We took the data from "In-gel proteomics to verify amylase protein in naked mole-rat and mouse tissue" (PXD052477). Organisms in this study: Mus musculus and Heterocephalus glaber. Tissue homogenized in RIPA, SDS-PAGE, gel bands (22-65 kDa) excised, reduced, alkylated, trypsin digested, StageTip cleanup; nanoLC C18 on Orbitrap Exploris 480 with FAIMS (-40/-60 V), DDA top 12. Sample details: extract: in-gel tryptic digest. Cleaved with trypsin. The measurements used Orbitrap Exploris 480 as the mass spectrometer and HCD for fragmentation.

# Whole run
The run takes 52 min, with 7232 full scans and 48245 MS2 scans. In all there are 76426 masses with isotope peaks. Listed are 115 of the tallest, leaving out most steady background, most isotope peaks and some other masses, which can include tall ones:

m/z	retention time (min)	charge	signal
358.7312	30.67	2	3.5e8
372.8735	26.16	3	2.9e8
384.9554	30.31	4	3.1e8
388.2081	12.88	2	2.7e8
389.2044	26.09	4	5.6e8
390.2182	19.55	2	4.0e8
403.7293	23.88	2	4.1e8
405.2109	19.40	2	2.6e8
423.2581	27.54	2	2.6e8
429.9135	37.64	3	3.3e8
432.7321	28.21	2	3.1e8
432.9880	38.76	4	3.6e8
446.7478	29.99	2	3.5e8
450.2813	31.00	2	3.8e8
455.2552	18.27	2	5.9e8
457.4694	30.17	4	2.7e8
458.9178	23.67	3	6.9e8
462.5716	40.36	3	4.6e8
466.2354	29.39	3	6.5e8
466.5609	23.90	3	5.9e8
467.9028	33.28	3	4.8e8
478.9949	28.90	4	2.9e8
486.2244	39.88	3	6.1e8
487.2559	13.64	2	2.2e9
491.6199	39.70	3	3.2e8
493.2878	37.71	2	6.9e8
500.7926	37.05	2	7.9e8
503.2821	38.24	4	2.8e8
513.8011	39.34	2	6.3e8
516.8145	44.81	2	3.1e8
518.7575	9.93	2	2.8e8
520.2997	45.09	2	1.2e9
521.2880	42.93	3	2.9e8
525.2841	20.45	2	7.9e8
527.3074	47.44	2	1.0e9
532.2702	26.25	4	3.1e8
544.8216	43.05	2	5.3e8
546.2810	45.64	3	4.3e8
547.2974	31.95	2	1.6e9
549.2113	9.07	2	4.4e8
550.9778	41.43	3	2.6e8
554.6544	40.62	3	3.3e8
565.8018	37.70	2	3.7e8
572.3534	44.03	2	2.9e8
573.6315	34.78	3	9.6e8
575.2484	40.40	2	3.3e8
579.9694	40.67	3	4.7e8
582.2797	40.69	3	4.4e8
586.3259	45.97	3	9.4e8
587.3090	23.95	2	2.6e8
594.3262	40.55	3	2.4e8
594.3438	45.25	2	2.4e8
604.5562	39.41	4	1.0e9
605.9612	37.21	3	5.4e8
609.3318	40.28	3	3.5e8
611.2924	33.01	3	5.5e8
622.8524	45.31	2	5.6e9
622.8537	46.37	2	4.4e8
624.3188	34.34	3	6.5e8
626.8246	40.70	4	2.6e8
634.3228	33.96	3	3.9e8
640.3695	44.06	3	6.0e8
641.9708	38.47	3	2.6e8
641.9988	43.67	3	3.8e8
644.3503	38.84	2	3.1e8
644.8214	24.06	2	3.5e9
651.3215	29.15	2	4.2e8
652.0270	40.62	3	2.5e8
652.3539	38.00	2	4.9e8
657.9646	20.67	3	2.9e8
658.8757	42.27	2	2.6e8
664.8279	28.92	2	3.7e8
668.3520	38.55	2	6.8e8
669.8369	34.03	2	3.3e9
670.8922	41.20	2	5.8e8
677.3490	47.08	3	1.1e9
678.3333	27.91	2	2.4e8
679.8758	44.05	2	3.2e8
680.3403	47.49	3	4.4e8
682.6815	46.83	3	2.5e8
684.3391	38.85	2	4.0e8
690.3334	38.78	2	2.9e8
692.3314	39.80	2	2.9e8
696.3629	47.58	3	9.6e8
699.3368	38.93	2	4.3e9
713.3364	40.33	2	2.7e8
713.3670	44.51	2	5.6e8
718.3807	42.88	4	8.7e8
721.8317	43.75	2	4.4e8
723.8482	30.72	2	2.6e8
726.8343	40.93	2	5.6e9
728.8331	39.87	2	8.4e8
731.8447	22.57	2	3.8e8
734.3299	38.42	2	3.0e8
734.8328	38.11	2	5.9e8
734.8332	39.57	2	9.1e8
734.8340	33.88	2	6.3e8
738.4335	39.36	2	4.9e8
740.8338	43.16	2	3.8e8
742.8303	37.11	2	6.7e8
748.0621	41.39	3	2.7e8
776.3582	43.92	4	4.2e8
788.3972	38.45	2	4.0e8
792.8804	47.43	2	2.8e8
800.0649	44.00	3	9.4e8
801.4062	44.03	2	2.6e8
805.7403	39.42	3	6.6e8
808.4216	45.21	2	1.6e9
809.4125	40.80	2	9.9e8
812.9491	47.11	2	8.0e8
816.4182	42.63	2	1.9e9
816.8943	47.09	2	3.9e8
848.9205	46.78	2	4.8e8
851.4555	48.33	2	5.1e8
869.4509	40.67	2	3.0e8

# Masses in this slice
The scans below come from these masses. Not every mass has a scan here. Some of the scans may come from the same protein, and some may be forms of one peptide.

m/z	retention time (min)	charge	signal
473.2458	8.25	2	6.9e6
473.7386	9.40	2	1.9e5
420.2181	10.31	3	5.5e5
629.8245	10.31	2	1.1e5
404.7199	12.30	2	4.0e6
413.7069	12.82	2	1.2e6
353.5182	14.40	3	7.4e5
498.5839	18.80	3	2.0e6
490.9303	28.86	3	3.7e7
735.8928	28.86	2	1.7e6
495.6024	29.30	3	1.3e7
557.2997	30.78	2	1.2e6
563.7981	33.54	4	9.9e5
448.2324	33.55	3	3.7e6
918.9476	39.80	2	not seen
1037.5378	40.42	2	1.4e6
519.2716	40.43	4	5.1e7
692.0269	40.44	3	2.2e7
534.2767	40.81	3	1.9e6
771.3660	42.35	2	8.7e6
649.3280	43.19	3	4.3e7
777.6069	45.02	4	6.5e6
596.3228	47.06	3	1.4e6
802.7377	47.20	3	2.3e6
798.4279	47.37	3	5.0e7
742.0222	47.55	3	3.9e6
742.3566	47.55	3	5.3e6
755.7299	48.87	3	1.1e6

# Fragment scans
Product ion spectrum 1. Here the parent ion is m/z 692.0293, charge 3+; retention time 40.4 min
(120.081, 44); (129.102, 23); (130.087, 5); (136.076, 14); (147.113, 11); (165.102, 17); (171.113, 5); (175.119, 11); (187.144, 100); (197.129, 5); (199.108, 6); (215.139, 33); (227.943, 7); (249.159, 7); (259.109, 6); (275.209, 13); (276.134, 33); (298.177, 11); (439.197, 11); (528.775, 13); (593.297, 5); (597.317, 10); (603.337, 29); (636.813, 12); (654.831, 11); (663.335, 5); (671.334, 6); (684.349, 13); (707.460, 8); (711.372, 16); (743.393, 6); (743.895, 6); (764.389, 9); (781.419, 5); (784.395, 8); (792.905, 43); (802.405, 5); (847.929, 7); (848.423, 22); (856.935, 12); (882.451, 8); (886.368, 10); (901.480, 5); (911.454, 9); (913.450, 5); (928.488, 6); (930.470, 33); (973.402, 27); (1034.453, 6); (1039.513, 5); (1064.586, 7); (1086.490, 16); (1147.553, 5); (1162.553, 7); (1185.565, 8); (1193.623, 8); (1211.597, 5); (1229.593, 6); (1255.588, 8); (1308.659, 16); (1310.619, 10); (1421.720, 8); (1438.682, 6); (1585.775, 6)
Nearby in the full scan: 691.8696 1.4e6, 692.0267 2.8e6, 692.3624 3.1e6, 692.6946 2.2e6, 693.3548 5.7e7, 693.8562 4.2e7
Assignments: 147.113 [y1+ +K] | 275.209 [y2+ +K] | 707.460 [y5+ +RYI] | 1064.586 [y8+ +NQD] | 1193.623 [y9+ +E] | 597.317 [y9++] | 1308.659 [y10+ +D] | 654.831 [y10++] | 711.372 [y11++ +I] | 792.905 [y12++ +Y] | 856.935 [y13++ +Q] | 930.470 [y14++ +F] | 215.139 [b2+ +TL] | 129.102 [y1-H2O+] | 130.087 [y1-NH3+] | 784.395 [y12-NH3++] | 847.929 [y13-H2O++] | 848.423 [y13-NH3++] | 197.129 [b2-H2O+] | 187.144 [a2+] | 276.134 [internal FQ] | 439.197 [internal FQY] | 120.081 [immonium F] | 136.076 [immonium Y]
Ranking:
  TLFQYIDENQDRYIKK (high, 99%)
Protein: Cytosolic non-specific dipeptidase (CNDP2, A0A0P6J1L6, Heterocephalus glaber)

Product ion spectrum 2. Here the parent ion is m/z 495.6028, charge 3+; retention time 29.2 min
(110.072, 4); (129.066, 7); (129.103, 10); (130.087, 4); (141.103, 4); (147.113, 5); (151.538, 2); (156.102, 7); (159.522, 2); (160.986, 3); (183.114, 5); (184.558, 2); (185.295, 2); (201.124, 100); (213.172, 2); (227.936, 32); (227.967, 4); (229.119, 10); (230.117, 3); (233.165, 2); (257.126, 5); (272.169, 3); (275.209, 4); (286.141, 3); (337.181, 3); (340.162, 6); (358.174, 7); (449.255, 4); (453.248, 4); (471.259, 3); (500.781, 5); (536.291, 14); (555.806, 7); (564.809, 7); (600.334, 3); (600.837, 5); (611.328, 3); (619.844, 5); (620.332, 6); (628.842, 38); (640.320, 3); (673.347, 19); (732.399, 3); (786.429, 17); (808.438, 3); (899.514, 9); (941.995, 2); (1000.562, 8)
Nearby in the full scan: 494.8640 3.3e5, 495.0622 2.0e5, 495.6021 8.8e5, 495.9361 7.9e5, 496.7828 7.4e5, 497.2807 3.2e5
Assignments: 147.113 [y1+ +K] | 275.209 [y2+ +K] | 449.255 [y3+ +C(pam)] | 536.291 [y4+ +S] | 673.347 [y5+ +H] | 337.181 [y5++] | 786.429 [y6+ +L] | 899.514 [y7+ +L] | 1000.562 [y8+ +T] | 500.781 [y8++] | 564.809 [y9++ +Q] | 600.334 [y10++ +A] | 628.842 [y11++ +G] | 229.119 [b2+ +DI] | 286.141 [b3+ +G] | 129.103 [y1-H2O+] | 130.087 [y1-NH3+] | 555.806 [y9-H2O++] | 619.844 [y11-H2O++] | 620.332 [y11-NH3++] | 201.124 [a2+] | 129.066 [internal GA] | 257.126 [internal GAQ] | 358.174 [internal GAQT] | 110.072 [immonium H] | 600.837 [y10++ isotope]
Ranking:
  DIGAQTLLHSC(pam)KK (fairly high, 90%)
Protein: Cytosolic non-specific dipeptidase (CNDP2, A0A0P6J1L6, Heterocephalus glaber)

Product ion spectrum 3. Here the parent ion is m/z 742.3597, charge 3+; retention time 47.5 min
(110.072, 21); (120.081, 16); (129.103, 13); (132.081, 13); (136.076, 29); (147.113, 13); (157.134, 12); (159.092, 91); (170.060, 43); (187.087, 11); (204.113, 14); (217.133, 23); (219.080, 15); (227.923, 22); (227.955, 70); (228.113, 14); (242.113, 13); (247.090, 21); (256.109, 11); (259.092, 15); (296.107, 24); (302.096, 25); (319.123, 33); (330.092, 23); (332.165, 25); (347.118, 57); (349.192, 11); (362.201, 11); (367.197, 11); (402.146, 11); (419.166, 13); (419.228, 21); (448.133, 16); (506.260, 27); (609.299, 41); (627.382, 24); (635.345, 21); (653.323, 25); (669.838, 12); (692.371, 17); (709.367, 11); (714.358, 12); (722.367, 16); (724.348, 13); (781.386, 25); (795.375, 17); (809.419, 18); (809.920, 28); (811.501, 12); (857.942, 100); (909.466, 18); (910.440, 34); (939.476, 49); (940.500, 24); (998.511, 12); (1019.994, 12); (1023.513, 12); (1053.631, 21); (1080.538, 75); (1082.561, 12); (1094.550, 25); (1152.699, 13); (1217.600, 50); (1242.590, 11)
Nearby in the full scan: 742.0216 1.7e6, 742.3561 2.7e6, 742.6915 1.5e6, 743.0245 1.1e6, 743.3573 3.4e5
Assignments: 147.113 [y1+ +K] | 362.201 [y4+ +SGA] | 419.228 [y5+ +G] | 506.260 [y6+ +S] | 653.323 [y7+ +F] | 781.386 [y9+ +GA] | 910.440 [y10+ +E] | 1023.513 [y11+ +I] | 1080.538 [y12+ +G] | 1217.600 [y13+ +H] | 609.299 [y13++] | 709.367 [y15++ +SL] | 809.419 [y17++ +SL] | 857.942 [y18++ +P] | 939.476 [y19++ +Y] | 347.118 [b2+ +WC(cam)] | 129.103 [y1-H2O+] | 319.123 [a2+] | 110.072 [immonium H] | 120.081 [immonium F] | 136.076 [immonium Y] | 159.092 [immonium W] | 809.920 [y17++ isotope]
Ranking:
  WC(cam)YPSLSLHGIEGAFSGSGAK isolated at M+1 (high, 99%)
Protein: Cytosolic non-specific dipeptidase (CNDP2, A0A0P6J1L6, Heterocephalus glaber)

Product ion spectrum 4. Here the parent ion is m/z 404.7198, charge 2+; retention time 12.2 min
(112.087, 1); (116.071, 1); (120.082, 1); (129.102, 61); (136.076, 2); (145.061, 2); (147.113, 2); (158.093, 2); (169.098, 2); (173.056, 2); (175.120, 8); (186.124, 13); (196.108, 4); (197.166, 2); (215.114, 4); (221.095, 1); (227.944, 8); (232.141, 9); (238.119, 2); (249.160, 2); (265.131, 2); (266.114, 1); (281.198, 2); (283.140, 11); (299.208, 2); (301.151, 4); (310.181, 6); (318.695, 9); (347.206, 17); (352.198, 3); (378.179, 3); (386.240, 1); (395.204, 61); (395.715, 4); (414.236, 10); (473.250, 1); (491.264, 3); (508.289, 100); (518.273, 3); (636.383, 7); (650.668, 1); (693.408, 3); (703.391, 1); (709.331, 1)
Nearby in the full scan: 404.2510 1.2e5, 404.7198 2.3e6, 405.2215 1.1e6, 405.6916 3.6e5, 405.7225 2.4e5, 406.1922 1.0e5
Assignments: 175.120 [y1+ +R] | 232.141 [y2+ +G] | 395.204 [y3+ +Y] | 508.289 [y4+ +L] | 636.383 [y5+ +K] | 318.695 [y5++] | 693.408 [y6+ +G] | 347.206 [y6++] | 173.056 [b2+ +DG] | 301.151 [b3+ +K] | 414.236 [b4+ +L] | 158.093 [y1-NH3+] | 215.114 [y2-NH3+] | 378.179 [y3-NH3+] | 491.264 [y4-NH3+] | 310.181 [y5-NH3++] | 283.140 [b3-H2O+] | 145.061 [a2+] | 386.240 [a4+] | 395.715 [p-H2O++] | 186.124 [internal GK] | 299.208 [internal GKL] | 112.087 [immonium R-NH3] | 136.076 [immonium Y]
Ranking:
  DGKLYGR (high, 99%)
Protein: Cytosolic non-specific dipeptidase (CNDP2, A0A0P6J1L6, Heterocephalus glaber)

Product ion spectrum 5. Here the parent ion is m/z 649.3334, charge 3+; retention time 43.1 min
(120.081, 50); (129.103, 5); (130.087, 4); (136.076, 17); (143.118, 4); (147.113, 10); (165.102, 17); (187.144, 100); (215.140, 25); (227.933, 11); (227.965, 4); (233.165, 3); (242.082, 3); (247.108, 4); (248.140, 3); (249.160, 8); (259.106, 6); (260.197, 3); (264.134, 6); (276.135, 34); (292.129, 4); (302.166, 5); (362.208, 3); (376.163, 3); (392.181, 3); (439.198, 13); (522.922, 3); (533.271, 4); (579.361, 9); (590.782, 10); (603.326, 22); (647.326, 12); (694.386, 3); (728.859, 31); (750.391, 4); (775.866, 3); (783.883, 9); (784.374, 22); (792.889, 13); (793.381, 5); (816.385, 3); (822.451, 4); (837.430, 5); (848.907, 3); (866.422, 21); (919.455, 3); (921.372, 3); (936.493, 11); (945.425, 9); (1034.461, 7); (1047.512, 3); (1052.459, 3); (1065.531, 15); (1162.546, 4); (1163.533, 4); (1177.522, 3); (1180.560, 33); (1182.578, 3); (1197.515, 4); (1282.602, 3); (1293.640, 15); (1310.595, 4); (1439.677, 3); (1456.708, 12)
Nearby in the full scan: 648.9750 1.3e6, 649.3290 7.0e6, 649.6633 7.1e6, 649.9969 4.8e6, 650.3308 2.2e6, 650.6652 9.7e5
Compared with scan 1, this peptide measures about 128.09 Da lighter. Recurring here: scan 1's b2+ and y1+. Moved by the same mass, divided by the ion's charge: scan 1's y5+ to 579.361 (y4+ here), y8+ to 936.493 (y7+ here), y9+ to 1065.531 (y8+ here), y9++ to 533.271 (y8++ here), y10+ to 1180.560 (y9+ here).
Assignments: 147.113 [y1+ +K] | 260.197 [y2+ +I] | 579.361 [y4+ +RY] | 694.386 [y5+ +D] | 822.451 [y6+ +Q] | 936.493 [y7+ +N] | 1065.531 [y8+ +E] | 533.271 [y8++] | 1180.560 [y9+ +D] | 590.782 [y9++] | 1293.640 [y10+ +I] | 647.326 [y10++] | 1456.708 [y11+ +Y] | 728.859 [y11++] | 792.889 [y12++ +Q] | 866.422 [y13++ +F] | 215.140 [b2+ +TL] | 362.208 [b3+ +F] | 129.103 [y1-H2O+] | 130.087 [y1-NH3+] | 919.455 [y7-NH3+] | 1047.512 [y8-H2O+] | 1162.546 [y9-H2O+] | 1163.533 [y9-NH3+] | 1439.677 [y11-NH3+] | 783.883 [y12-H2O++] | 784.374 [y12-NH3++] | 187.144 [a2+] | 248.140 [internal FQ-CO] | 264.134 [internal QY-CO] | 276.135 [internal FQ] | 292.129 [internal QY] | 392.181 [internal YID] | 439.198 [internal FQY] | 120.081 [immonium F] | 136.076 [immonium Y]
Ranking:
  TLFQYIDENQDRYIK (fairly high, 90%)
Protein: Cytosolic non-specific dipeptidase (CNDP2, A0A0P6J1L6, Heterocephalus glaber)

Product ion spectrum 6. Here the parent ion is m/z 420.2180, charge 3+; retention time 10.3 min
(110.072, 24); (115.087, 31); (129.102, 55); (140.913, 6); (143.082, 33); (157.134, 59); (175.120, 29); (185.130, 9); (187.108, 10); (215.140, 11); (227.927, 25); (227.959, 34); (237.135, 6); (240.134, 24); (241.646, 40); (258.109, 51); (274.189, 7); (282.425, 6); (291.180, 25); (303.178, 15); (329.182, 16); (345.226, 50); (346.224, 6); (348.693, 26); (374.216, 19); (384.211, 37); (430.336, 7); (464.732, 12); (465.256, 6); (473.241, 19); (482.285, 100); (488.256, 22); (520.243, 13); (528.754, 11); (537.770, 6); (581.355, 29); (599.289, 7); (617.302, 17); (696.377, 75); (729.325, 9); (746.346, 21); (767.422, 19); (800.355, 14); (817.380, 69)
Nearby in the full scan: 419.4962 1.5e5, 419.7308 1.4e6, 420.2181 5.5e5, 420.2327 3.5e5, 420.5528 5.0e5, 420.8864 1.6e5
Assignments: 175.120 [y1+ +R] | 303.178 [y2+ +Q] | 374.216 [y3+ +A] | 488.256 [y4+ +N] | 617.302 [y5+ +E] | 746.346 [y6+ +E] | 817.380 [y7+ +A] | 473.241 [y8++ +K] | 537.770 [y9++ +E] | 185.130 [b2+ +AL] | 599.289 [y5-H2O+] | 729.325 [y6-NH3+] | 800.355 [y7-NH3+] | 464.732 [y8-NH3++] | 528.754 [y9-H2O++] | 157.134 [a2+] | 329.182 [internal EKA]
Ranking:
  ALEKAEENAQR (high, 99%)
Protein: Protein-lysine N-trimethyltransferase SMYD5 (Smyd5, A0AAX6QYB1, Heterocephalus glaber)
Apparently also in the isolation window: AADVHAVR, charge 2, m/z 419.73; its peaks: 143.082 [b2+] | 258.109 [b3+] | 274.189 [y2+] | 345.226 [y3+] | 482.285 [y4+] | 581.355 [y5+] | 696.377 [y6+] | 767.422 [y7+]

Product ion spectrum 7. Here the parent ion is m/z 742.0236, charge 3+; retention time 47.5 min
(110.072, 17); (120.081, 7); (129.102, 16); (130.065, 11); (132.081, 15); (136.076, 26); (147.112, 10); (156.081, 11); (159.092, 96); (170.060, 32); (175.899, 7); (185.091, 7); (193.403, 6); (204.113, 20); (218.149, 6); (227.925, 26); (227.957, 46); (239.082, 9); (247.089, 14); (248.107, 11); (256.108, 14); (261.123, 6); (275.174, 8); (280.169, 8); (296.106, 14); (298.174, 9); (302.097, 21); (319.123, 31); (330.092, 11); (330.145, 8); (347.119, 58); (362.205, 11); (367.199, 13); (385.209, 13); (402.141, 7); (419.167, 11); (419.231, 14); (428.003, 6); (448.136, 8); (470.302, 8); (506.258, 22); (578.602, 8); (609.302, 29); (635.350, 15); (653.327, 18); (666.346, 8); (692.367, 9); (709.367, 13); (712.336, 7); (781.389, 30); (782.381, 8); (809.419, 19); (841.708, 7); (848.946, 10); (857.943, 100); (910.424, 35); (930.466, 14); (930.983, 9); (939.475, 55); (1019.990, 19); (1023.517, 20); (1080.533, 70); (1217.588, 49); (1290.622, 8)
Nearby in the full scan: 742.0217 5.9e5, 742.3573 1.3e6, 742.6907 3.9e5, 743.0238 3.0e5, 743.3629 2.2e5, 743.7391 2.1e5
Assignments: 147.112 [y1+ +K] | 218.149 [y2+ +A] | 275.174 [y3+ +G] | 362.205 [y4+ +S] | 419.231 [y5+ +G] | 506.258 [y6+ +S] | 653.327 [y7+ +F] | 781.389 [y9+ +GA] | 910.424 [y10+ +E] | 1023.517 [y11+ +I] | 1080.533 [y12+ +G] | 1217.588 [y13+ +H] | 609.302 [y13++] | 709.367 [y15++ +SL] | 809.419 [y17++ +SL] | 857.943 [y18++ +P] | 939.475 [y19++ +Y] | 347.119 [b2+ +WC(cam)] | 129.102 [y1-H2O+] | 848.946 [y18-H2O++] | 930.466 [y19-H2O++] | 319.123 [a2+] | 185.091 [internal PS] | 261.123 [internal YP] | 280.169 [internal PSL-H2O] | 298.174 [internal PSL] | 385.209 [internal PSLS] | 635.350 [internal PSLSLH] | 110.072 [immonium H] | 120.081 [immonium F] | 136.076 [immonium Y] | 159.092 [immonium W]
Ranking:
  WC(cam)YPSLSLHGIEGAFSGSGAK (high, 99%)
Protein: Cytosolic non-specific dipeptidase (CNDP2, A0A0P6J1L6, Heterocephalus glaber)

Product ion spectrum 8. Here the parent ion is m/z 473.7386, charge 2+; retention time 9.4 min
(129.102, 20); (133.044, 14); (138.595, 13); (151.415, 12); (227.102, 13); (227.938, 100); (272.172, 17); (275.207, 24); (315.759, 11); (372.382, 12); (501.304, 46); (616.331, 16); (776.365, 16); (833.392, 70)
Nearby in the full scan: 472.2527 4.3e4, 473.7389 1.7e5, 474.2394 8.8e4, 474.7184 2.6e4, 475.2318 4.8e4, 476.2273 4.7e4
Assignments: 275.207 [y2+ +KK] | 501.304 [y4+ +PQ(deam)] | 616.331 [y5+ +D] | 776.365 [y6+ +C(cam)] | 833.392 [y7+ +G] | 129.102 [y1-H2O+] | 227.102 [internal PQ(deam)] | 133.044 [immonium C(cam)]
Ranking:
  LGC(cam)DPQ(deam)KK (fairly high, 95%)
Protein: Cytosolic non-specific dipeptidase (CNDP2, A0A0P6J1L6, Heterocephalus glaber)

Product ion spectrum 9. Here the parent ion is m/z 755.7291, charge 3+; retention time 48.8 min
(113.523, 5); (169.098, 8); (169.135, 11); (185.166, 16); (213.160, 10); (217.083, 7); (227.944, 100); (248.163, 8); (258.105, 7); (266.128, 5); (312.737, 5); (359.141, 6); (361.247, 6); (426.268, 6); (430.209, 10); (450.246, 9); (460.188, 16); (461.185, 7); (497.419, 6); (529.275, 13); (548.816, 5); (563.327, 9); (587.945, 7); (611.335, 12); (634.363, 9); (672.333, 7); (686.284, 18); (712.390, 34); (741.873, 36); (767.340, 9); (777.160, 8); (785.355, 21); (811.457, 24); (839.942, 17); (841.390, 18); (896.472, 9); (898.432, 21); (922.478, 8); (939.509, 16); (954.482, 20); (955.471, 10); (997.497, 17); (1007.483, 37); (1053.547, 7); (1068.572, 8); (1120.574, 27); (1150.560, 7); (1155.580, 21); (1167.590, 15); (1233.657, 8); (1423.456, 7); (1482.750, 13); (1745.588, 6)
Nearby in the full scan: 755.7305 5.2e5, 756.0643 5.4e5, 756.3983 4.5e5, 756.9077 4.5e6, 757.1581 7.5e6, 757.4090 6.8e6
Assignments: 248.163 [y2+ +TK] | 361.247 [y3+ +L] | 611.335 [y5+ +SY] | 712.390 [y6+ +T] | 811.457 [y7+ +V] | 939.509 [y8+ +Q] | 1068.572 [y9+ +E] | 1155.580 [y10+ +S] | 213.160 [b2+ +LV] | 672.333 [b6+] | 898.432 [b8+ +PE] | 997.497 [b9+ +V] | 922.478 [y8-NH3+] | 185.166 [a2+] | 359.141 [internal PNM(ox)] | 460.188 [internal PNM(ox)T] | 686.284 [internal PNM(ox)TPE]
Ranking:
  LVPNM(ox)TPEVISEQVTSYLTK (high, 99%)
Protein: Cytosolic non-specific dipeptidase (CNDP2, A0A0P6J1L6, Heterocephalus glaber)

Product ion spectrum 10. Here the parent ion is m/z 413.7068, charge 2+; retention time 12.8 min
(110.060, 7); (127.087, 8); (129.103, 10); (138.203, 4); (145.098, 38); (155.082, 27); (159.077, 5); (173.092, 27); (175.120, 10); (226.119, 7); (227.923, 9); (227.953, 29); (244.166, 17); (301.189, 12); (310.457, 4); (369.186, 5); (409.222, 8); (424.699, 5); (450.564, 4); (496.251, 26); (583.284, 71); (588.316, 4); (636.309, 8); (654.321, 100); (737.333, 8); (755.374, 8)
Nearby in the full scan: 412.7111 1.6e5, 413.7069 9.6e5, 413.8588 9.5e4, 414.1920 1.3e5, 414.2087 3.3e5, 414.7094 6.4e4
Assignments: 175.120 [y1+ +R] | 409.222 [y3+ +SF] | 496.251 [y4+ +S] | 583.284 [y5+ +S] | 654.321 [y6+ +A] | 755.374 [y7+ +T] | 173.092 [b2+ +AT] | 636.309 [y6-H2O+] | 369.186 [y7-H2O++] | 155.082 [b2-H2O+] | 226.119 [b3-H2O+] | 145.098 [a2+] | 159.077 [internal AS]
Ranking:
  ATASSSFR (high, 99%)
Protein: Endophilin-A2 (GW7_06759, G5BZA3, Heterocephalus glaber)

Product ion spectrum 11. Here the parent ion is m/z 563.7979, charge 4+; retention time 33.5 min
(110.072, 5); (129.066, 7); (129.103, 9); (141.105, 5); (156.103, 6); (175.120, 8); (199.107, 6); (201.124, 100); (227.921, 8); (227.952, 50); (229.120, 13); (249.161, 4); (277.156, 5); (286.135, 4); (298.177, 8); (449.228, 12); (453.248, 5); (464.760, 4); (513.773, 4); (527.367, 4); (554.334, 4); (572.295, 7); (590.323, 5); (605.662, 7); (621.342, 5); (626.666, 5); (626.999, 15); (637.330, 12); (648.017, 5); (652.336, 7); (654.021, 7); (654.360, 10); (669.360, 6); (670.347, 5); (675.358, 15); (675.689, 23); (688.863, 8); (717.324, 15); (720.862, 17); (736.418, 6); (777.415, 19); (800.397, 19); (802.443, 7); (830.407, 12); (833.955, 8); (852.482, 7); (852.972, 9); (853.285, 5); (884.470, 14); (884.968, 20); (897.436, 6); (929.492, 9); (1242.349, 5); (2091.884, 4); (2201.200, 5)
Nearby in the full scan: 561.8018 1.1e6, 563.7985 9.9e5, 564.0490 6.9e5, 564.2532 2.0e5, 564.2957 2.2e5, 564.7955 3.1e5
Relative to scan 2, this peptide measures about 767.38 Da heavier. The peaks in common include scan 2's b2+ and b3+. Moved by the same mass, divided by the ion's charge: that scan's y5++ to 720.862 (y11++ here), y8++ to 884.470 (y14++ here).
Assignments: 175.120 [y1+ +R] | 572.295 [y4+ +LM(ox)H] | 800.397 [y6+ +DI] | 464.760 [y7++ +K] | 652.336 [y10++ +SC(cam)K] | 720.862 [y11++ +H] | 777.415 [y12++ +L] | 833.955 [y13++ +L] | 884.470 [y14++ +T] | 675.358 [y17+++ +GAQ] | 229.120 [b2+ +DI] | 286.135 [b3+ +G] | 688.863 [y11-CH4SO++] | 201.124 [a2+] | 129.066 [internal GA] | 110.072 [immonium H] | 675.689 [y17+++ isotope] | 884.968 [y14++ isotope]
Ranking:
  DIGAQTLLHSC(cam)KKDILM(ox)HR (high, 99%)
Protein: Cytosolic non-specific dipeptidase (CNDP2, A0A0P6J1L6, Heterocephalus glaber)

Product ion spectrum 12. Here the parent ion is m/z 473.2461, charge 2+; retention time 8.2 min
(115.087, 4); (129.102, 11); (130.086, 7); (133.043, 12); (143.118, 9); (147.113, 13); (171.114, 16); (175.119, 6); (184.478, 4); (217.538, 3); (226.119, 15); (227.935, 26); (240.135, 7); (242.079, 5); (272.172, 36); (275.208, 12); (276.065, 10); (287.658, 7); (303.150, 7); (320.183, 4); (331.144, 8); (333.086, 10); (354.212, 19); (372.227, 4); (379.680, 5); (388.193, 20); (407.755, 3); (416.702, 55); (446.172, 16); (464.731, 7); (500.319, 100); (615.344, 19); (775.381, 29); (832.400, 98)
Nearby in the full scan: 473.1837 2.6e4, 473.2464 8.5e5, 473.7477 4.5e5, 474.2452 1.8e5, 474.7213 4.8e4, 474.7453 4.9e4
Relative to scan 8, this peptide measures about 0.99 Da lighter. Shared peaks include scan 8's y2+. Shifted by that mass: scan 8's y4+ to 500.319, y5+ to 615.344, y6+ to 775.381, y7+ to 832.400.
Assignments: 147.113 [y1+ +K] | 275.208 [y2+ +K] | 500.319 [y4+ +PQ] | 615.344 [y5+ +D] | 775.381 [y6+ +C(cam)] | 388.193 [y6++] | 832.400 [y7+ +G] | 416.702 [y7++] | 171.114 [b2+ +LG] | 331.144 [b3+ +C(cam)] | 446.172 [b4+ +D] | 129.102 [y1-H2O+] | 130.086 [y1-NH3+] | 379.680 [y6-NH3++] | 143.118 [a2+] | 303.150 [a3+] | 464.731 [p-NH3++] | 226.119 [internal PQ] | 276.065 [internal C(cam)D] | 333.086 [internal GC(cam)D] | 354.212 [internal PQK] | 133.043 [immonium C(cam)]
Ranking:
  LGC(cam)DPQKK (high, 99%)
Protein: Cytosolic non-specific dipeptidase (CNDP2, A0A0P6J1L6, Heterocephalus glaber)

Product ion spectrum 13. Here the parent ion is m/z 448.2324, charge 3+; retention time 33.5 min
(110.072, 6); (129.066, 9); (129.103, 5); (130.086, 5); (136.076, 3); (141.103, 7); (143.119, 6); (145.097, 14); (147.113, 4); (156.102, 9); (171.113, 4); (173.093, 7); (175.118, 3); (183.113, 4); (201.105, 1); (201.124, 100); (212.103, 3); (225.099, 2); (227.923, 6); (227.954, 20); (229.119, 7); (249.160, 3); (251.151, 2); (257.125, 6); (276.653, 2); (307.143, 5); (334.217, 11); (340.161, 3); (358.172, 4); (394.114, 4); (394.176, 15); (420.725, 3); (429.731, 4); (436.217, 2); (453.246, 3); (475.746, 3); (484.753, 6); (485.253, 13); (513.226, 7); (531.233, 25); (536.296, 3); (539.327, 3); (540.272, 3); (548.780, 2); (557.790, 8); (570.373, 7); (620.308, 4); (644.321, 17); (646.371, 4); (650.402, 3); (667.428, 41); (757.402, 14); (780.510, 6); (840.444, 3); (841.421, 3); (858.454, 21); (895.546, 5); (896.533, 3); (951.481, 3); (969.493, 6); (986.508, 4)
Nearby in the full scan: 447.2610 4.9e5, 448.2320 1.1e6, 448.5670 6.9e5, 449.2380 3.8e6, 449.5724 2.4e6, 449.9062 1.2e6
Relative to scan 2, the neutral mass is about 142.11 Da lighter. Shared peaks include scan 2's b2+ and y1+. Shifted by that mass: scan 2's y3+ to 307.143 (y2+ here), y4+ to 394.176 (y3+ here), y5+ to 531.233 (y4+ here), y6+ to 644.321 (y5+ here), y7+ to 757.402 (y6+ here).
Assignments: 147.113 [y1+ +K] | 307.143 [y2+ +C(cam)] | 394.176 [y3+ +S] | 531.233 [y4+ +H] | 644.321 [y5+ +L] | 757.402 [y6+ +L] | 858.454 [y7+ +T] | 429.731 [y7++] | 986.508 [y8+ +Q] | 557.790 [y10++ +GA] | 229.119 [b2+ +DI] | 129.103 [y1-H2O+] | 130.086 [y1-NH3+] | 513.226 [y4-H2O+] | 840.444 [y7-H2O+] | 841.421 [y7-NH3+] | 420.725 [y7-H2O++] | 969.493 [y8-NH3+] | 484.753 [y8-H2O++] | 485.253 [y8-NH3++] | 548.780 [y10-H2O++] | 201.124 [a2+] | 129.066 [internal GA] | 143.119 [internal IG-CO] | 171.113 [internal IG] | 225.099 [internal HS] | 251.151 [internal LH] | 257.125 [internal GAQ] | 358.172 [internal GAQT] | 110.072 [immonium H]
Ranking:
  DIGAQTLLHSC(cam)K (high, 99%)
Protein: Cytosolic non-specific dipeptidase (CNDP2, A0A0P6J1L6, Heterocephalus glaber)

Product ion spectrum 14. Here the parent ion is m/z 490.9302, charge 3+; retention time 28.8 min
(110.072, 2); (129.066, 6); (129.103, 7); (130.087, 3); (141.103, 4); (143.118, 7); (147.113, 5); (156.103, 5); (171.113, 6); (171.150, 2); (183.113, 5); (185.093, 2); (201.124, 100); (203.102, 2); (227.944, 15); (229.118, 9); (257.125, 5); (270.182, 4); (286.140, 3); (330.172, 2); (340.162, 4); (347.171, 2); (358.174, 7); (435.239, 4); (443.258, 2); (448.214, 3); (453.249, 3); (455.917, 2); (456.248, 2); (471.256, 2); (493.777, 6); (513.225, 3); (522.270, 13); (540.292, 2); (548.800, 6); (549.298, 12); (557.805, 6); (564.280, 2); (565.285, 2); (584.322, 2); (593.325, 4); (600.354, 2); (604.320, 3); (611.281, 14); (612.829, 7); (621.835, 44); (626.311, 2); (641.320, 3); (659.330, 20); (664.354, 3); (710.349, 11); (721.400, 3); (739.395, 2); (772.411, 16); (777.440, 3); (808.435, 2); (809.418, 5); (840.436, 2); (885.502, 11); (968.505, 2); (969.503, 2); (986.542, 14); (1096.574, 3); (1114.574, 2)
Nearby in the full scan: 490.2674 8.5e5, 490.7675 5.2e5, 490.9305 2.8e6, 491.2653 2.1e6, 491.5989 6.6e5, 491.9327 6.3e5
Against scan 2, this peptide measures about 14.02 Da lighter. Recurring here: scan 2's b2+, b3+ and y1+. Moved by the same mass, divided by the ion's charge: that scan's y3+ to 435.239, y4+ to 522.270, y5+ to 659.330, y5++ to 330.172, y6+ to 772.411.
Assignments: 147.113 [y1+ +K] | 435.239 [y3+ +C(cam)K] | 522.270 [y4+ +S] | 659.330 [y5+ +H] | 330.172 [y5++] | 772.411 [y6+ +L] | 885.502 [y7+ +L] | 986.542 [y8+ +T] | 493.777 [y8++] | 557.805 [y9++ +Q] | 593.325 [y10++ +A] | 621.835 [y11++ +G] | 229.118 [b2+ +DI] | 286.140 [b3+ +G] | 129.103 [y1-H2O+] | 130.087 [y1-NH3+] | 641.320 [y5-H2O+] | 548.800 [y9-H2O++] | 549.298 [y9-NH3++] | 584.322 [y10-H2O++] | 612.829 [y11-H2O++] | 201.124 [a2+] | 129.066 [internal GA] | 143.118 [internal IG-CO] | 171.113 [internal IG] | 257.125 [internal GAQ] | 358.174 [internal GAQT] | 513.225 [internal HSC(cam)K] | 110.072 [immonium H]
Ranking:
  DIGAQTLLHSC(cam)KK (high, 99%)
Protein: Cytosolic non-specific dipeptidase (CNDP2, A0A0P6J1L6, Heterocephalus glaber)

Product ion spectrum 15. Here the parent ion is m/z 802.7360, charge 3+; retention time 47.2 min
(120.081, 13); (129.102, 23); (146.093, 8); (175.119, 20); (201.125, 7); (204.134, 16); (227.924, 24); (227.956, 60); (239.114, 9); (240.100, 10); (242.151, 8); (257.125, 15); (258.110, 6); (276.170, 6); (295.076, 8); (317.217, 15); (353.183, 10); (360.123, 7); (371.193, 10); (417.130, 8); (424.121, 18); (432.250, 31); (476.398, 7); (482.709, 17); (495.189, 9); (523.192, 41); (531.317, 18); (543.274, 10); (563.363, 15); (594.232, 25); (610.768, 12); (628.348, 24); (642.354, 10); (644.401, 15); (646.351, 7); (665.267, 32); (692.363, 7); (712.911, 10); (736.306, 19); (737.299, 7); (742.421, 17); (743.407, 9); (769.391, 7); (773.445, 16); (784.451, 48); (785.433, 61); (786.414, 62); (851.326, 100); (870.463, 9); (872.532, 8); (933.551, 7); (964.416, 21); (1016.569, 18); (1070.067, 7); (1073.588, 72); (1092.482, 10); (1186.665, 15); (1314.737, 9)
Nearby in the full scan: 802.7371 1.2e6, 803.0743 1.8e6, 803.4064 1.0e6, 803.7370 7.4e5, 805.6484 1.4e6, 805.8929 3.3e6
Assignments: 204.134 [y2+ +GK] | 317.217 [y3+ +I] | 432.250 [y4+ +D] | 531.317 [y5+ +V] | 644.401 [y6+ +L] | 773.445 [y7+ +E] | 1016.569 [y10+ +GSV] | 1073.588 [y11+ +G] | 1186.665 [y12+ +L] | 1314.737 [y13+ +Q] | 295.076 [b2+ +M(ox)M(ox)] | 424.121 [b3+ +E] | 523.192 [b4+ +V] | 594.232 [b5+ +A] | 665.267 [b6+ +A] | 736.306 [b7+ +A] | 851.326 [b8+ +D] | 964.416 [b9+ +I] | 1092.482 [b10+ +Q] | 129.102 [y1-H2O+] | 360.123 [b3-CH4SO+] | 242.151 [internal IQ] | 257.125 [internal QQ] | 258.110 [internal AAD] | 371.193 [internal EVAA]
Ranking:
  M(ox)M(ox)EVAAADIQQLGGSVELVDIGK (high, 99%)
Protein: Cytosolic non-specific dipeptidase (CNDP2, A0A0P6J1L6, Heterocephalus glaber)

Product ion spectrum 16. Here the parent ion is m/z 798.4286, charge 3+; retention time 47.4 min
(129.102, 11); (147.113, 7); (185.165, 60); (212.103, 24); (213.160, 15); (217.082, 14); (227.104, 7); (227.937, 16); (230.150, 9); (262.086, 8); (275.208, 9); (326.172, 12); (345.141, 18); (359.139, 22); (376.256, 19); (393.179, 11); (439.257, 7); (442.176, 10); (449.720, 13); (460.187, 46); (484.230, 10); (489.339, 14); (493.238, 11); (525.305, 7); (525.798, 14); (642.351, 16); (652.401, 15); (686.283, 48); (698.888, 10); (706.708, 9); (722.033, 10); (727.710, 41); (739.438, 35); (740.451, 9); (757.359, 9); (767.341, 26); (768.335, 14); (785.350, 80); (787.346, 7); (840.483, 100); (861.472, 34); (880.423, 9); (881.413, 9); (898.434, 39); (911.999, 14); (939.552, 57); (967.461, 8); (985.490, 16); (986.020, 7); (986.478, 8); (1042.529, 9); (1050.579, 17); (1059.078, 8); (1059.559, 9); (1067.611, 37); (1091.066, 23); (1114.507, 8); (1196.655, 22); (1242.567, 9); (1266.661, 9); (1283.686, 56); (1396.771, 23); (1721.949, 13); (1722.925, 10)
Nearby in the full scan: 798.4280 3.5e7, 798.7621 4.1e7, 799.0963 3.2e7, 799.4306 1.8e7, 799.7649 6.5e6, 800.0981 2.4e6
Compared with scan 9, the neutral mass is about 128.10 Da heavier. The peaks in common include scan 9's b2+ and b8+. Moved by the same mass: scan 9's y2+ to 376.256 (y3+ here), y3+ to 489.339 (y4+ here), y5+ to 739.438 (y6+ here), y6+ to 840.483 (y7+ here), y7+ to 939.552 (y8+ here).
Assignments: 147.113 [y1+ +K] | 275.208 [y2+ +K] | 376.256 [y3+ +T] | 489.339 [y4+ +L] | 652.401 [y5+ +Y] | 739.438 [y6+ +S] | 840.483 [y7+ +T] | 939.552 [y8+ +V] | 1067.611 [y9+ +Q] | 1196.655 [y10+ +E] | 1283.686 [y11+ +S] | 642.351 [y11++] | 1396.771 [y12+ +I] | 698.888 [y12++] | 1721.949 [y15+ +PEV] | 861.472 [y15++] | 911.999 [y16++ +T] | 1042.529 [y18++ +NM(ox)] | 1091.066 [y19++ +P] | 727.710 [y19+++] | 213.160 [b2+ +LV] | 898.434 [b8+] | 129.102 [y1-H2O+] | 1050.579 [y9-NH3+] | 525.305 [y9-H2O++] | 525.798 [y9-NH3++] | 1266.661 [y11-NH3+] | 880.423 [b8-H2O+] | 881.413 [b8-NH3+] | 185.165 [a2+] | 212.103 [internal PN] | 217.082 [internal SE] | 227.104 [internal PE] | 230.150 [internal TK] | 262.086 [internal NM(ox)] | 326.172 [internal PEV] | 345.141 [internal SEQ] | 359.139 [internal PNM(ox)] | 439.257 [internal PEVI] | 460.187 [internal PNM(ox)T] | 686.283 [internal PNM(ox)TPE]
Ranking:
  LVPNM(ox)TPEVISEQVTSYLTKK (high, 99%)
Protein: Cytosolic non-specific dipeptidase (CNDP2, A0A0P6J1L6, Heterocephalus glaber)

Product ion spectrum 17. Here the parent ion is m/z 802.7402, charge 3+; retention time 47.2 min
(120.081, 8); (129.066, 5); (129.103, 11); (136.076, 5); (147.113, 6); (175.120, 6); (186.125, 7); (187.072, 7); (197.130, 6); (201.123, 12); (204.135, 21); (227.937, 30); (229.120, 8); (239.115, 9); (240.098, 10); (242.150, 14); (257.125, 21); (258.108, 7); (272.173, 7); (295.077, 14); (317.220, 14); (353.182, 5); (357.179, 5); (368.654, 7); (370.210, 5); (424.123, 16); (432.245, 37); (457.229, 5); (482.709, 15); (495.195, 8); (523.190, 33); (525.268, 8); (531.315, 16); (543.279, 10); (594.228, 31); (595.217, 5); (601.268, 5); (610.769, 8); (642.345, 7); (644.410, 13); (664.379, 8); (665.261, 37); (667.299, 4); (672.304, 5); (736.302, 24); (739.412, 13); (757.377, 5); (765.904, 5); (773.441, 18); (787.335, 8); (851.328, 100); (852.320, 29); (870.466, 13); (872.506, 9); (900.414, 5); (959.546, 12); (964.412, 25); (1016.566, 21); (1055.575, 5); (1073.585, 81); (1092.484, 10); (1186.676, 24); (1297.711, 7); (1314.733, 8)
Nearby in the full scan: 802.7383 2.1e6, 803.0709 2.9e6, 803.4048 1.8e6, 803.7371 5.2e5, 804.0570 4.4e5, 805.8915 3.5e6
The same precursor as scan 15 and at about the same time. The peaks in common include that scan's y3+, y4+, y5+, y7+, y10+, y11+, y12+ and y13+.
Assignments: 147.113 [y1+ +K] | 204.135 [y2+ +G] | 317.220 [y3+ +I] | 432.245 [y4+ +D] | 531.315 [y5+ +V] | 773.441 [y7+ +EL] | 872.506 [y8+ +V] | 959.546 [y9+ +S] | 1016.566 [y10+ +G] | 1073.585 [y11+ +G] | 1186.676 [y12+ +L] | 1314.733 [y13+ +Q] | 295.077 [b2+ +M(ox)M(ox)] | 424.123 [b3+ +E] | 523.190 [b4+ +V] | 594.228 [b5+ +A] | 665.261 [b6+ +A] | 736.302 [b7+ +A] | 851.328 [b8+ +D] | 964.412 [b9+ +I] | 1092.484 [b10+ +Q] | 129.103 [y1-H2O+] | 186.125 [y2-H2O+] | 1055.575 [y11-H2O+] | 1297.711 [y13-NH3+] | 601.268 [b6-CH4SO+] | 672.304 [b7-CH4SO+] | 787.335 [b8-CH4SO+] | 900.414 [b9-CH4SO+] | 495.195 [a4+] | 187.072 [internal AD] | 201.123 [internal EV-CO] | 229.120 [internal EV] | 242.150 [internal IQ] | 257.125 [internal QQ] | 258.108 [internal AAD] | 357.179 [internal DIQ] | 370.210 [internal IQQ] | 457.229 [internal ELVD]
Ranking:
  M(ox)M(ox)EVAAADIQQLGGSVELVDIGK (high, 99%)
Protein: Cytosolic non-specific dipeptidase (CNDP2, A0A0P6J1L6, Heterocephalus glaber)

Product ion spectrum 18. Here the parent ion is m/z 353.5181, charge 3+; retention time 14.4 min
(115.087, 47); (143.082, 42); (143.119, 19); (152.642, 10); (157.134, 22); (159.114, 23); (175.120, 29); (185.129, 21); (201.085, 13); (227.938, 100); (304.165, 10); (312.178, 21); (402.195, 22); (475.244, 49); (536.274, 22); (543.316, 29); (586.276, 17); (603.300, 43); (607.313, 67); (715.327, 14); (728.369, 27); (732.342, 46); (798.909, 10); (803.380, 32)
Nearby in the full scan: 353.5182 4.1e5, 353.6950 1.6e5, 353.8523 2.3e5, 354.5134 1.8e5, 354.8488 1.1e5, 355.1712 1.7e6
Assignments: 175.120 [y1+ +R] | 312.178 [y2+ +H] | 475.244 [y3+ +Y] | 603.300 [y4+ +Q] | 732.342 [y5+ +E] | 803.380 [y6+ +A] | 402.195 [y6++] | 185.129 [b2+ +LA] | 586.276 [y4-NH3+] | 715.327 [y5-NH3+] | 157.134 [a2+] | 115.087 [internal AA-CO] | 143.082 [internal AA]
Ranking:
  LAAAEQYHR (high, 99%)
Protein: Protein-lysine N-trimethyltransferase SMYD5 (Smyd5, A0AAX6QYB1, Heterocephalus glaber)

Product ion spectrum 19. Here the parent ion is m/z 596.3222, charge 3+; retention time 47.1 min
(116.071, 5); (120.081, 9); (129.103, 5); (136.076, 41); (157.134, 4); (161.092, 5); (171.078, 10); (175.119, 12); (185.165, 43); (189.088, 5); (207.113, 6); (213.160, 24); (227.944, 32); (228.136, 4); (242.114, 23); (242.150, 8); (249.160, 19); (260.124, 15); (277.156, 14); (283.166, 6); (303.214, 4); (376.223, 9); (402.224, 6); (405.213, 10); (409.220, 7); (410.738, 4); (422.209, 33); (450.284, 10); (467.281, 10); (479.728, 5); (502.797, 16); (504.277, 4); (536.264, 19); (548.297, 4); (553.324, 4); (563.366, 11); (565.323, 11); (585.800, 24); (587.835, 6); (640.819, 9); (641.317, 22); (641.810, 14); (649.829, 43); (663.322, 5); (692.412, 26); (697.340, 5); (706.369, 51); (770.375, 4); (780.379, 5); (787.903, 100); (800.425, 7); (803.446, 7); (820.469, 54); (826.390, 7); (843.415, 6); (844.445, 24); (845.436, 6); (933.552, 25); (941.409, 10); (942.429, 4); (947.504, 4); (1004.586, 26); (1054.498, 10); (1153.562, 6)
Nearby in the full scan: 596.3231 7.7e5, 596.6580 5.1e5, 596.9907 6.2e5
Assignments: 175.119 [y1+ +R] | 409.220 [y3+ +FS] | 565.323 [y4+ +R] | 283.166 [y4++] | 843.415 [y6+ +YD] | 422.209 [y6++] | 479.728 [y7++ +D] | 536.264 [y8++ +L] | 585.800 [y9++ +V] | 649.829 [y10++ +Q] | 706.369 [y11++ +L] | 787.903 [y12++ +Y] | 844.445 [y13++ +L] | 213.160 [b2+ +VL] | 376.223 [b3+ +Y] | 548.297 [y4-NH3+] | 663.322 [y5-NH3+] | 826.390 [y6-NH3+] | 941.409 [y7-NH3+] | 1054.498 [y8-NH3+] | 1153.562 [y9-NH3+] | 640.819 [y10-H2O++] | 641.317 [y10-NH3++] | 185.165 [a2+] | 228.136 [internal QV] | 242.150 [internal LQ] | 249.160 [internal LY-CO] | 277.156 [internal LY] | 405.213 [internal YLQ] | 120.081 [immonium F] | 136.076 [immonium Y]
Ranking:
  VLYLQVLDYDRFSR (high, 99%)
Protein: Synaptotagmin-7 (Syt7, A0A498WGM0, Mus musculus)

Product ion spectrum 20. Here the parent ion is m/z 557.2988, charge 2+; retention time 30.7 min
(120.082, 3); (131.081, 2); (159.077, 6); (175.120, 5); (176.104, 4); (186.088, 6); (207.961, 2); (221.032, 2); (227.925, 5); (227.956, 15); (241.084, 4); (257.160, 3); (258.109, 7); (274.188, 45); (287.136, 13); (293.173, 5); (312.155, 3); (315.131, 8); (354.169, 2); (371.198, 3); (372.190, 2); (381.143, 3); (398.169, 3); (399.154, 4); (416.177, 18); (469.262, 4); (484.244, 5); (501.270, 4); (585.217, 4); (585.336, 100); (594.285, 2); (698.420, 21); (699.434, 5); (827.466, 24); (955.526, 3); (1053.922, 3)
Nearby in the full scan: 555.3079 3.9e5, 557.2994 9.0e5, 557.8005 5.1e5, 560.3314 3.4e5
Assignments: 175.120 [y1+ +R] | 274.188 [y2+ +V] | 585.336 [y5+ +PVN(deam)] | 293.173 [y5++] | 698.420 [y6+ +I] | 827.466 [y7+ +E] | 955.526 [y8+ +Q] | 159.077 [b2+ +TG] | 287.136 [b3+ +Q] | 416.177 [b4+ +E] | 257.160 [y2-NH3+] | 372.190 [y3-NH3+] | 469.262 [y8-H2O++] | 398.169 [b4-H2O+] | 399.154 [b4-NH3+] | 131.081 [a2+] | 186.088 [internal GQ] | 258.109 [internal QE] | 312.155 [internal PVN(deam)] | 315.131 [internal GQE]
Ranking:
  TGQEIPVN(deam)VR (high, 99%)
Protein: Cytosolic non-specific dipeptidase (CNDP2, A0A0P6J1L6, Heterocephalus glaber)

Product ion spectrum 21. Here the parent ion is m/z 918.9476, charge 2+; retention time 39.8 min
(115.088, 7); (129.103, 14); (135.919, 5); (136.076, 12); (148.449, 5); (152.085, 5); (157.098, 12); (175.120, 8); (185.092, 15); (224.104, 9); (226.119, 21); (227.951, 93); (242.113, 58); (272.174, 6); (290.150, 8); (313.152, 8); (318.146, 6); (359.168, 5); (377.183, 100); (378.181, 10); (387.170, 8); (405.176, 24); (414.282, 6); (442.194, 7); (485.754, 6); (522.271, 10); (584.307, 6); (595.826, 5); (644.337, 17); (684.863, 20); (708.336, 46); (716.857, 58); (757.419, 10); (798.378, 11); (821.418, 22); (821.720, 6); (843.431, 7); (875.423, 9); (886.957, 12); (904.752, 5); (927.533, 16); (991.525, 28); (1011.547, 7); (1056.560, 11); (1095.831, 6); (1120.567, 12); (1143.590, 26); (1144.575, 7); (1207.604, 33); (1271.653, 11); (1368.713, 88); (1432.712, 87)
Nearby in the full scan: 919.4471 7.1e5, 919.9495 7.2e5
Assignments: 175.120 [y1+ +R] | 522.271 [y4+ +SM(ox)I] | 708.336 [y6+ +GE] | 821.418 [y7+ +L] | 991.525 [y9+ +GL] | 1120.567 [y10+ +E] | 1207.604 [y11+ +S] | 1432.712 [y13+ +PQ] | 716.857 [y13++] | 875.423 [y16++ +PGY] | 185.092 [b2+ +SP] | 242.113 [b3+ +G] | 405.176 [b4+ +Y] | 644.337 [y6-CH4SO+] | 757.419 [y7-CH4SO+] | 927.533 [y9-CH4SO+] | 1271.653 [y12-CH4SO+] | 1368.713 [y13-CH4SO+] | 684.863 [y13-CH4SO++] | 843.431 [y16-CH4SO++] | 224.104 [b3-H2O+] | 387.170 [b4-H2O+] | 157.098 [a2+] | 377.183 [a4+] | 226.119 [internal PQ] | 313.152 [internal PQS] | 318.146 [internal PGY] | 442.194 [internal PQSE] | 136.076 [immonium Y]
Ranking:
  SPGYPQSEGLLGESM(ox)IR (high, 99%)
Protein: Endophilin-A2 (GW7_06759, G5BZA3, Heterocephalus glaber)

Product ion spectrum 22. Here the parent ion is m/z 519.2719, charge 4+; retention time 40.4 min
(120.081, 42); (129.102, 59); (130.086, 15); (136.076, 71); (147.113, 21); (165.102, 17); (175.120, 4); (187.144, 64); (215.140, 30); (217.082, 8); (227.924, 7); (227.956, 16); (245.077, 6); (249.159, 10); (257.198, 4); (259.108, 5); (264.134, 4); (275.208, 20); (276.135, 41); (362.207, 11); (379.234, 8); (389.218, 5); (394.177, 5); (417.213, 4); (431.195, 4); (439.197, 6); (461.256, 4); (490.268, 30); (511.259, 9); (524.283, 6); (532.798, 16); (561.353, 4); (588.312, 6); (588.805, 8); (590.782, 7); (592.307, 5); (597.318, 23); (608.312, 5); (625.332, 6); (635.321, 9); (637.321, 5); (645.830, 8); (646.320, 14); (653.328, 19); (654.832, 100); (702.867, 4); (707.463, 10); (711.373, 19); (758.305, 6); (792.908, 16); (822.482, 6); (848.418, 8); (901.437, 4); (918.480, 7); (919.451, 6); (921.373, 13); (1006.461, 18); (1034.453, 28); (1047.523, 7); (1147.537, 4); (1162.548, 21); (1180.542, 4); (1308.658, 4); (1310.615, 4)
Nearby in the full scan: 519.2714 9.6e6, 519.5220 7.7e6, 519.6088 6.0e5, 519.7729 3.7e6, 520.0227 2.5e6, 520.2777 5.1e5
Same neutral mass as scan 1, at another charge and at about the same time. The peaks in common include that scan's y1+, y2+, y5+, y9++, y10+, y10++, y11++ and y12++.
Assignments: 147.113 [y1+ +K] | 275.208 [y2+ +K] | 707.463 [y5+ +RYI] | 822.482 [y6+ +D] | 532.798 [y8++ +NQ] | 597.318 [y9++ +E] | 1308.658 [y10+ +D] | 654.832 [y10++] | 711.373 [y11++ +I] | 792.908 [y12++ +Y] | 215.140 [b2+ +TL] | 362.207 [b3+ +F] | 490.268 [b4+ +Q] | 653.328 [b5+ +Y] | 129.102 [y1-H2O+] | 130.086 [y1-NH3+] | 257.198 [y2-H2O+] | 524.283 [y8-NH3++] | 588.312 [y9-H2O++] | 588.805 [y9-NH3++] | 645.830 [y10-H2O++] | 646.320 [y10-NH3++] | 702.867 [y11-NH3++] | 848.418 [y13-NH3++] | 635.321 [b5-H2O+] | 187.144 [a2+] | 625.332 [a5+] | 217.082 [internal DE-CO] | 245.077 [internal DE] | 276.135 [internal FQ] | 389.218 [internal LFQ] | 439.197 [internal FQY] | 561.353 [internal RYIK] | 120.081 [immonium F] | 136.076 [immonium Y]
Ranking:
  TLFQYIDENQDRYIKK (high, 99%)
Protein: Cytosolic non-specific dipeptidase (CNDP2, A0A0P6J1L6, Heterocephalus glaber)

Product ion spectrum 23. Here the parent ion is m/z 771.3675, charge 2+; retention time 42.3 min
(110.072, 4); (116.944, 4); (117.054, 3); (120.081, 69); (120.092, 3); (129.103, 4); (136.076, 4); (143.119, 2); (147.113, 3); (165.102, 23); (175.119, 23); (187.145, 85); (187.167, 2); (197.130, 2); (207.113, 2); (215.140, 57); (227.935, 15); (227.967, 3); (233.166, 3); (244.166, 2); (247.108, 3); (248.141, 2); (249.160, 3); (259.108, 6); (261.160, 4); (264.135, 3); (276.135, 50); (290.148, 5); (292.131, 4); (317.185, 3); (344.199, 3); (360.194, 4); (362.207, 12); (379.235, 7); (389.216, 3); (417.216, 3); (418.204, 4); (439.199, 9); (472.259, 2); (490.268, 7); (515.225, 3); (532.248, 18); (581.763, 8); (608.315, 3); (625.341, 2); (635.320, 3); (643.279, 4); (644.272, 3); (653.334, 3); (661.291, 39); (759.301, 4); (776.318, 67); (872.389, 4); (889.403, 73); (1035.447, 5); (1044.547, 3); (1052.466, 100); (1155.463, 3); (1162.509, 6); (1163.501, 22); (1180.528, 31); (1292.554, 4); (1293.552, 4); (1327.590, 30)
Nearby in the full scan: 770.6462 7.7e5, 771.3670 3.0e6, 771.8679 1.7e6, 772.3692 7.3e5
Compared with scan 5, the neutral mass is about 404.26 Da lighter. Shared peaks include scan 5's b2+ and b3+. Moved by the same mass: scan 5's y7+ to 532.248 (y4+ here), y9+ to 776.318 (y6+ here), y11+ to 1052.466 (y8+ here).
Assignments: 175.119 [y1+ +R] | 290.148 [y2+ +D] | 418.204 [y3+ +Q] | 532.248 [y4+ +N] | 661.291 [y5+ +E] | 776.318 [y6+ +D] | 889.403 [y7+ +I] | 1052.466 [y8+ +Y] | 1180.528 [y9+ +Q] | 1327.590 [y10+ +F] | 215.140 [b2+ +TL] | 362.207 [b3+ +F] | 490.268 [b4+ +Q] | 653.334 [b5+ +Y] | 515.225 [y4-NH3+] | 643.279 [y5-H2O+] | 1035.447 [y8-NH3+] | 1162.509 [y9-H2O+] | 1163.501 [y9-NH3+] | 581.763 [y9-H2O++] | 197.130 [b2-H2O+] | 344.199 [b3-H2O+] | 472.259 [b4-H2O+] | 635.320 [b5-H2O+] | 187.145 [a2+] | 233.166 [internal LF-CO] | 248.141 [internal FQ-CO] | 261.160 [internal LF] | 264.135 [internal QY-CO] | 276.135 [internal FQ] | 292.131 [internal QY] | 389.216 [internal LFQ] | 439.199 [internal FQY] | 120.081 [immonium F] | 136.076 [immonium Y]
Ranking:
  TLFQYIDENQDR (high, 99%)
Protein: Cytosolic non-specific dipeptidase (CNDP2, A0A0P6J1L6, Heterocephalus glaber)

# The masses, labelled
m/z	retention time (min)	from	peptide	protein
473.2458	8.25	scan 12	LGC(cam)DPQKK	CNDP2
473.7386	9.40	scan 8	LGC(cam)DPQ(deam)KK	CNDP2
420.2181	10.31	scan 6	ALEKAEENAQR	Smyd5
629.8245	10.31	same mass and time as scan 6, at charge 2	ALEKAEENAQR	Smyd5
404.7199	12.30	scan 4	DGKLYGR	CNDP2
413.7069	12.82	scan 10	ATASSSFR	Endophilin-A2 (G5BZA3)
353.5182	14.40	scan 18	LAAAEQYHR	Smyd5
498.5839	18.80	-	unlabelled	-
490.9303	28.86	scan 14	DIGAQTLLHSC(cam)KK	CNDP2
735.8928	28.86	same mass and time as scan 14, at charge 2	DIGAQTLLHSC(cam)KK	CNDP2
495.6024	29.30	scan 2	DIGAQTLLHSC(pam)KK	CNDP2
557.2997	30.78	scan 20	TGQEIPVN(deam)VR	CNDP2
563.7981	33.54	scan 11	DIGAQTLLHSC(cam)KKDILM(ox)HR	CNDP2
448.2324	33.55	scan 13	DIGAQTLLHSC(cam)K	CNDP2
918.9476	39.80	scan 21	SPGYPQSEGLLGESM(ox)IR	Endophilin-A2 (G5BZA3)
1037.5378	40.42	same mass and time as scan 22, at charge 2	TLFQYIDENQDRYIKK	CNDP2
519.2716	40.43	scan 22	TLFQYIDENQDRYIKK	CNDP2
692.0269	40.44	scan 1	TLFQYIDENQDRYIKK	CNDP2
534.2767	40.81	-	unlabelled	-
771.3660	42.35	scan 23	TLFQYIDENQDR	CNDP2
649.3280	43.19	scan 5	TLFQYIDENQDRYIK	CNDP2
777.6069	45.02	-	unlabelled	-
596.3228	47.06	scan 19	VLYLQVLDYDRFSR	Syt7
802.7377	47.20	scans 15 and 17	M(ox)M(ox)EVAAADIQQLGGSVELVDIGK	CNDP2
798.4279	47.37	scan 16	LVPNM(ox)TPEVISEQVTSYLTKK	CNDP2
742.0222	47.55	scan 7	WC(cam)YPSLSLHGIEGAFSGSGAK	CNDP2
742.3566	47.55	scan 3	WC(cam)YPSLSLHGIEGAFSGSGAK isolated at M+1	CNDP2
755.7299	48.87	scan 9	LVPNM(ox)TPEVISEQVTSYLTK	CNDP2

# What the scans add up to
- Scans 1, 2, 3, 4, 5, 7, 8, 9, 11, 12, 13, 14, 15, 16, 17, 20, 22 and 23: 13 peptides of Cytosolic non-specific dipeptidase (CNDP2, A0A0P6J1L6, Heterocephalus glaber). These scans cover residues 6-21, 44-66, 85-92, 122-128, 150-159, 290-329 and 344-364 of its 475 residues.
- Scans 6 and 18: 2 peptides of Protein-lysine N-trimethyltransferase SMYD5 (Smyd5, A0AAX6QYB1, Heterocephalus glaber). These scans cover residues 82-92 and 131-139 of its 426 residues.
- Scans 10 and 21: 2 peptides of Endophilin-A2 (GW7_06759, G5BZA3, Heterocephalus glaber). These scans cover residues 83-99 and 283-290 of its 560 residues.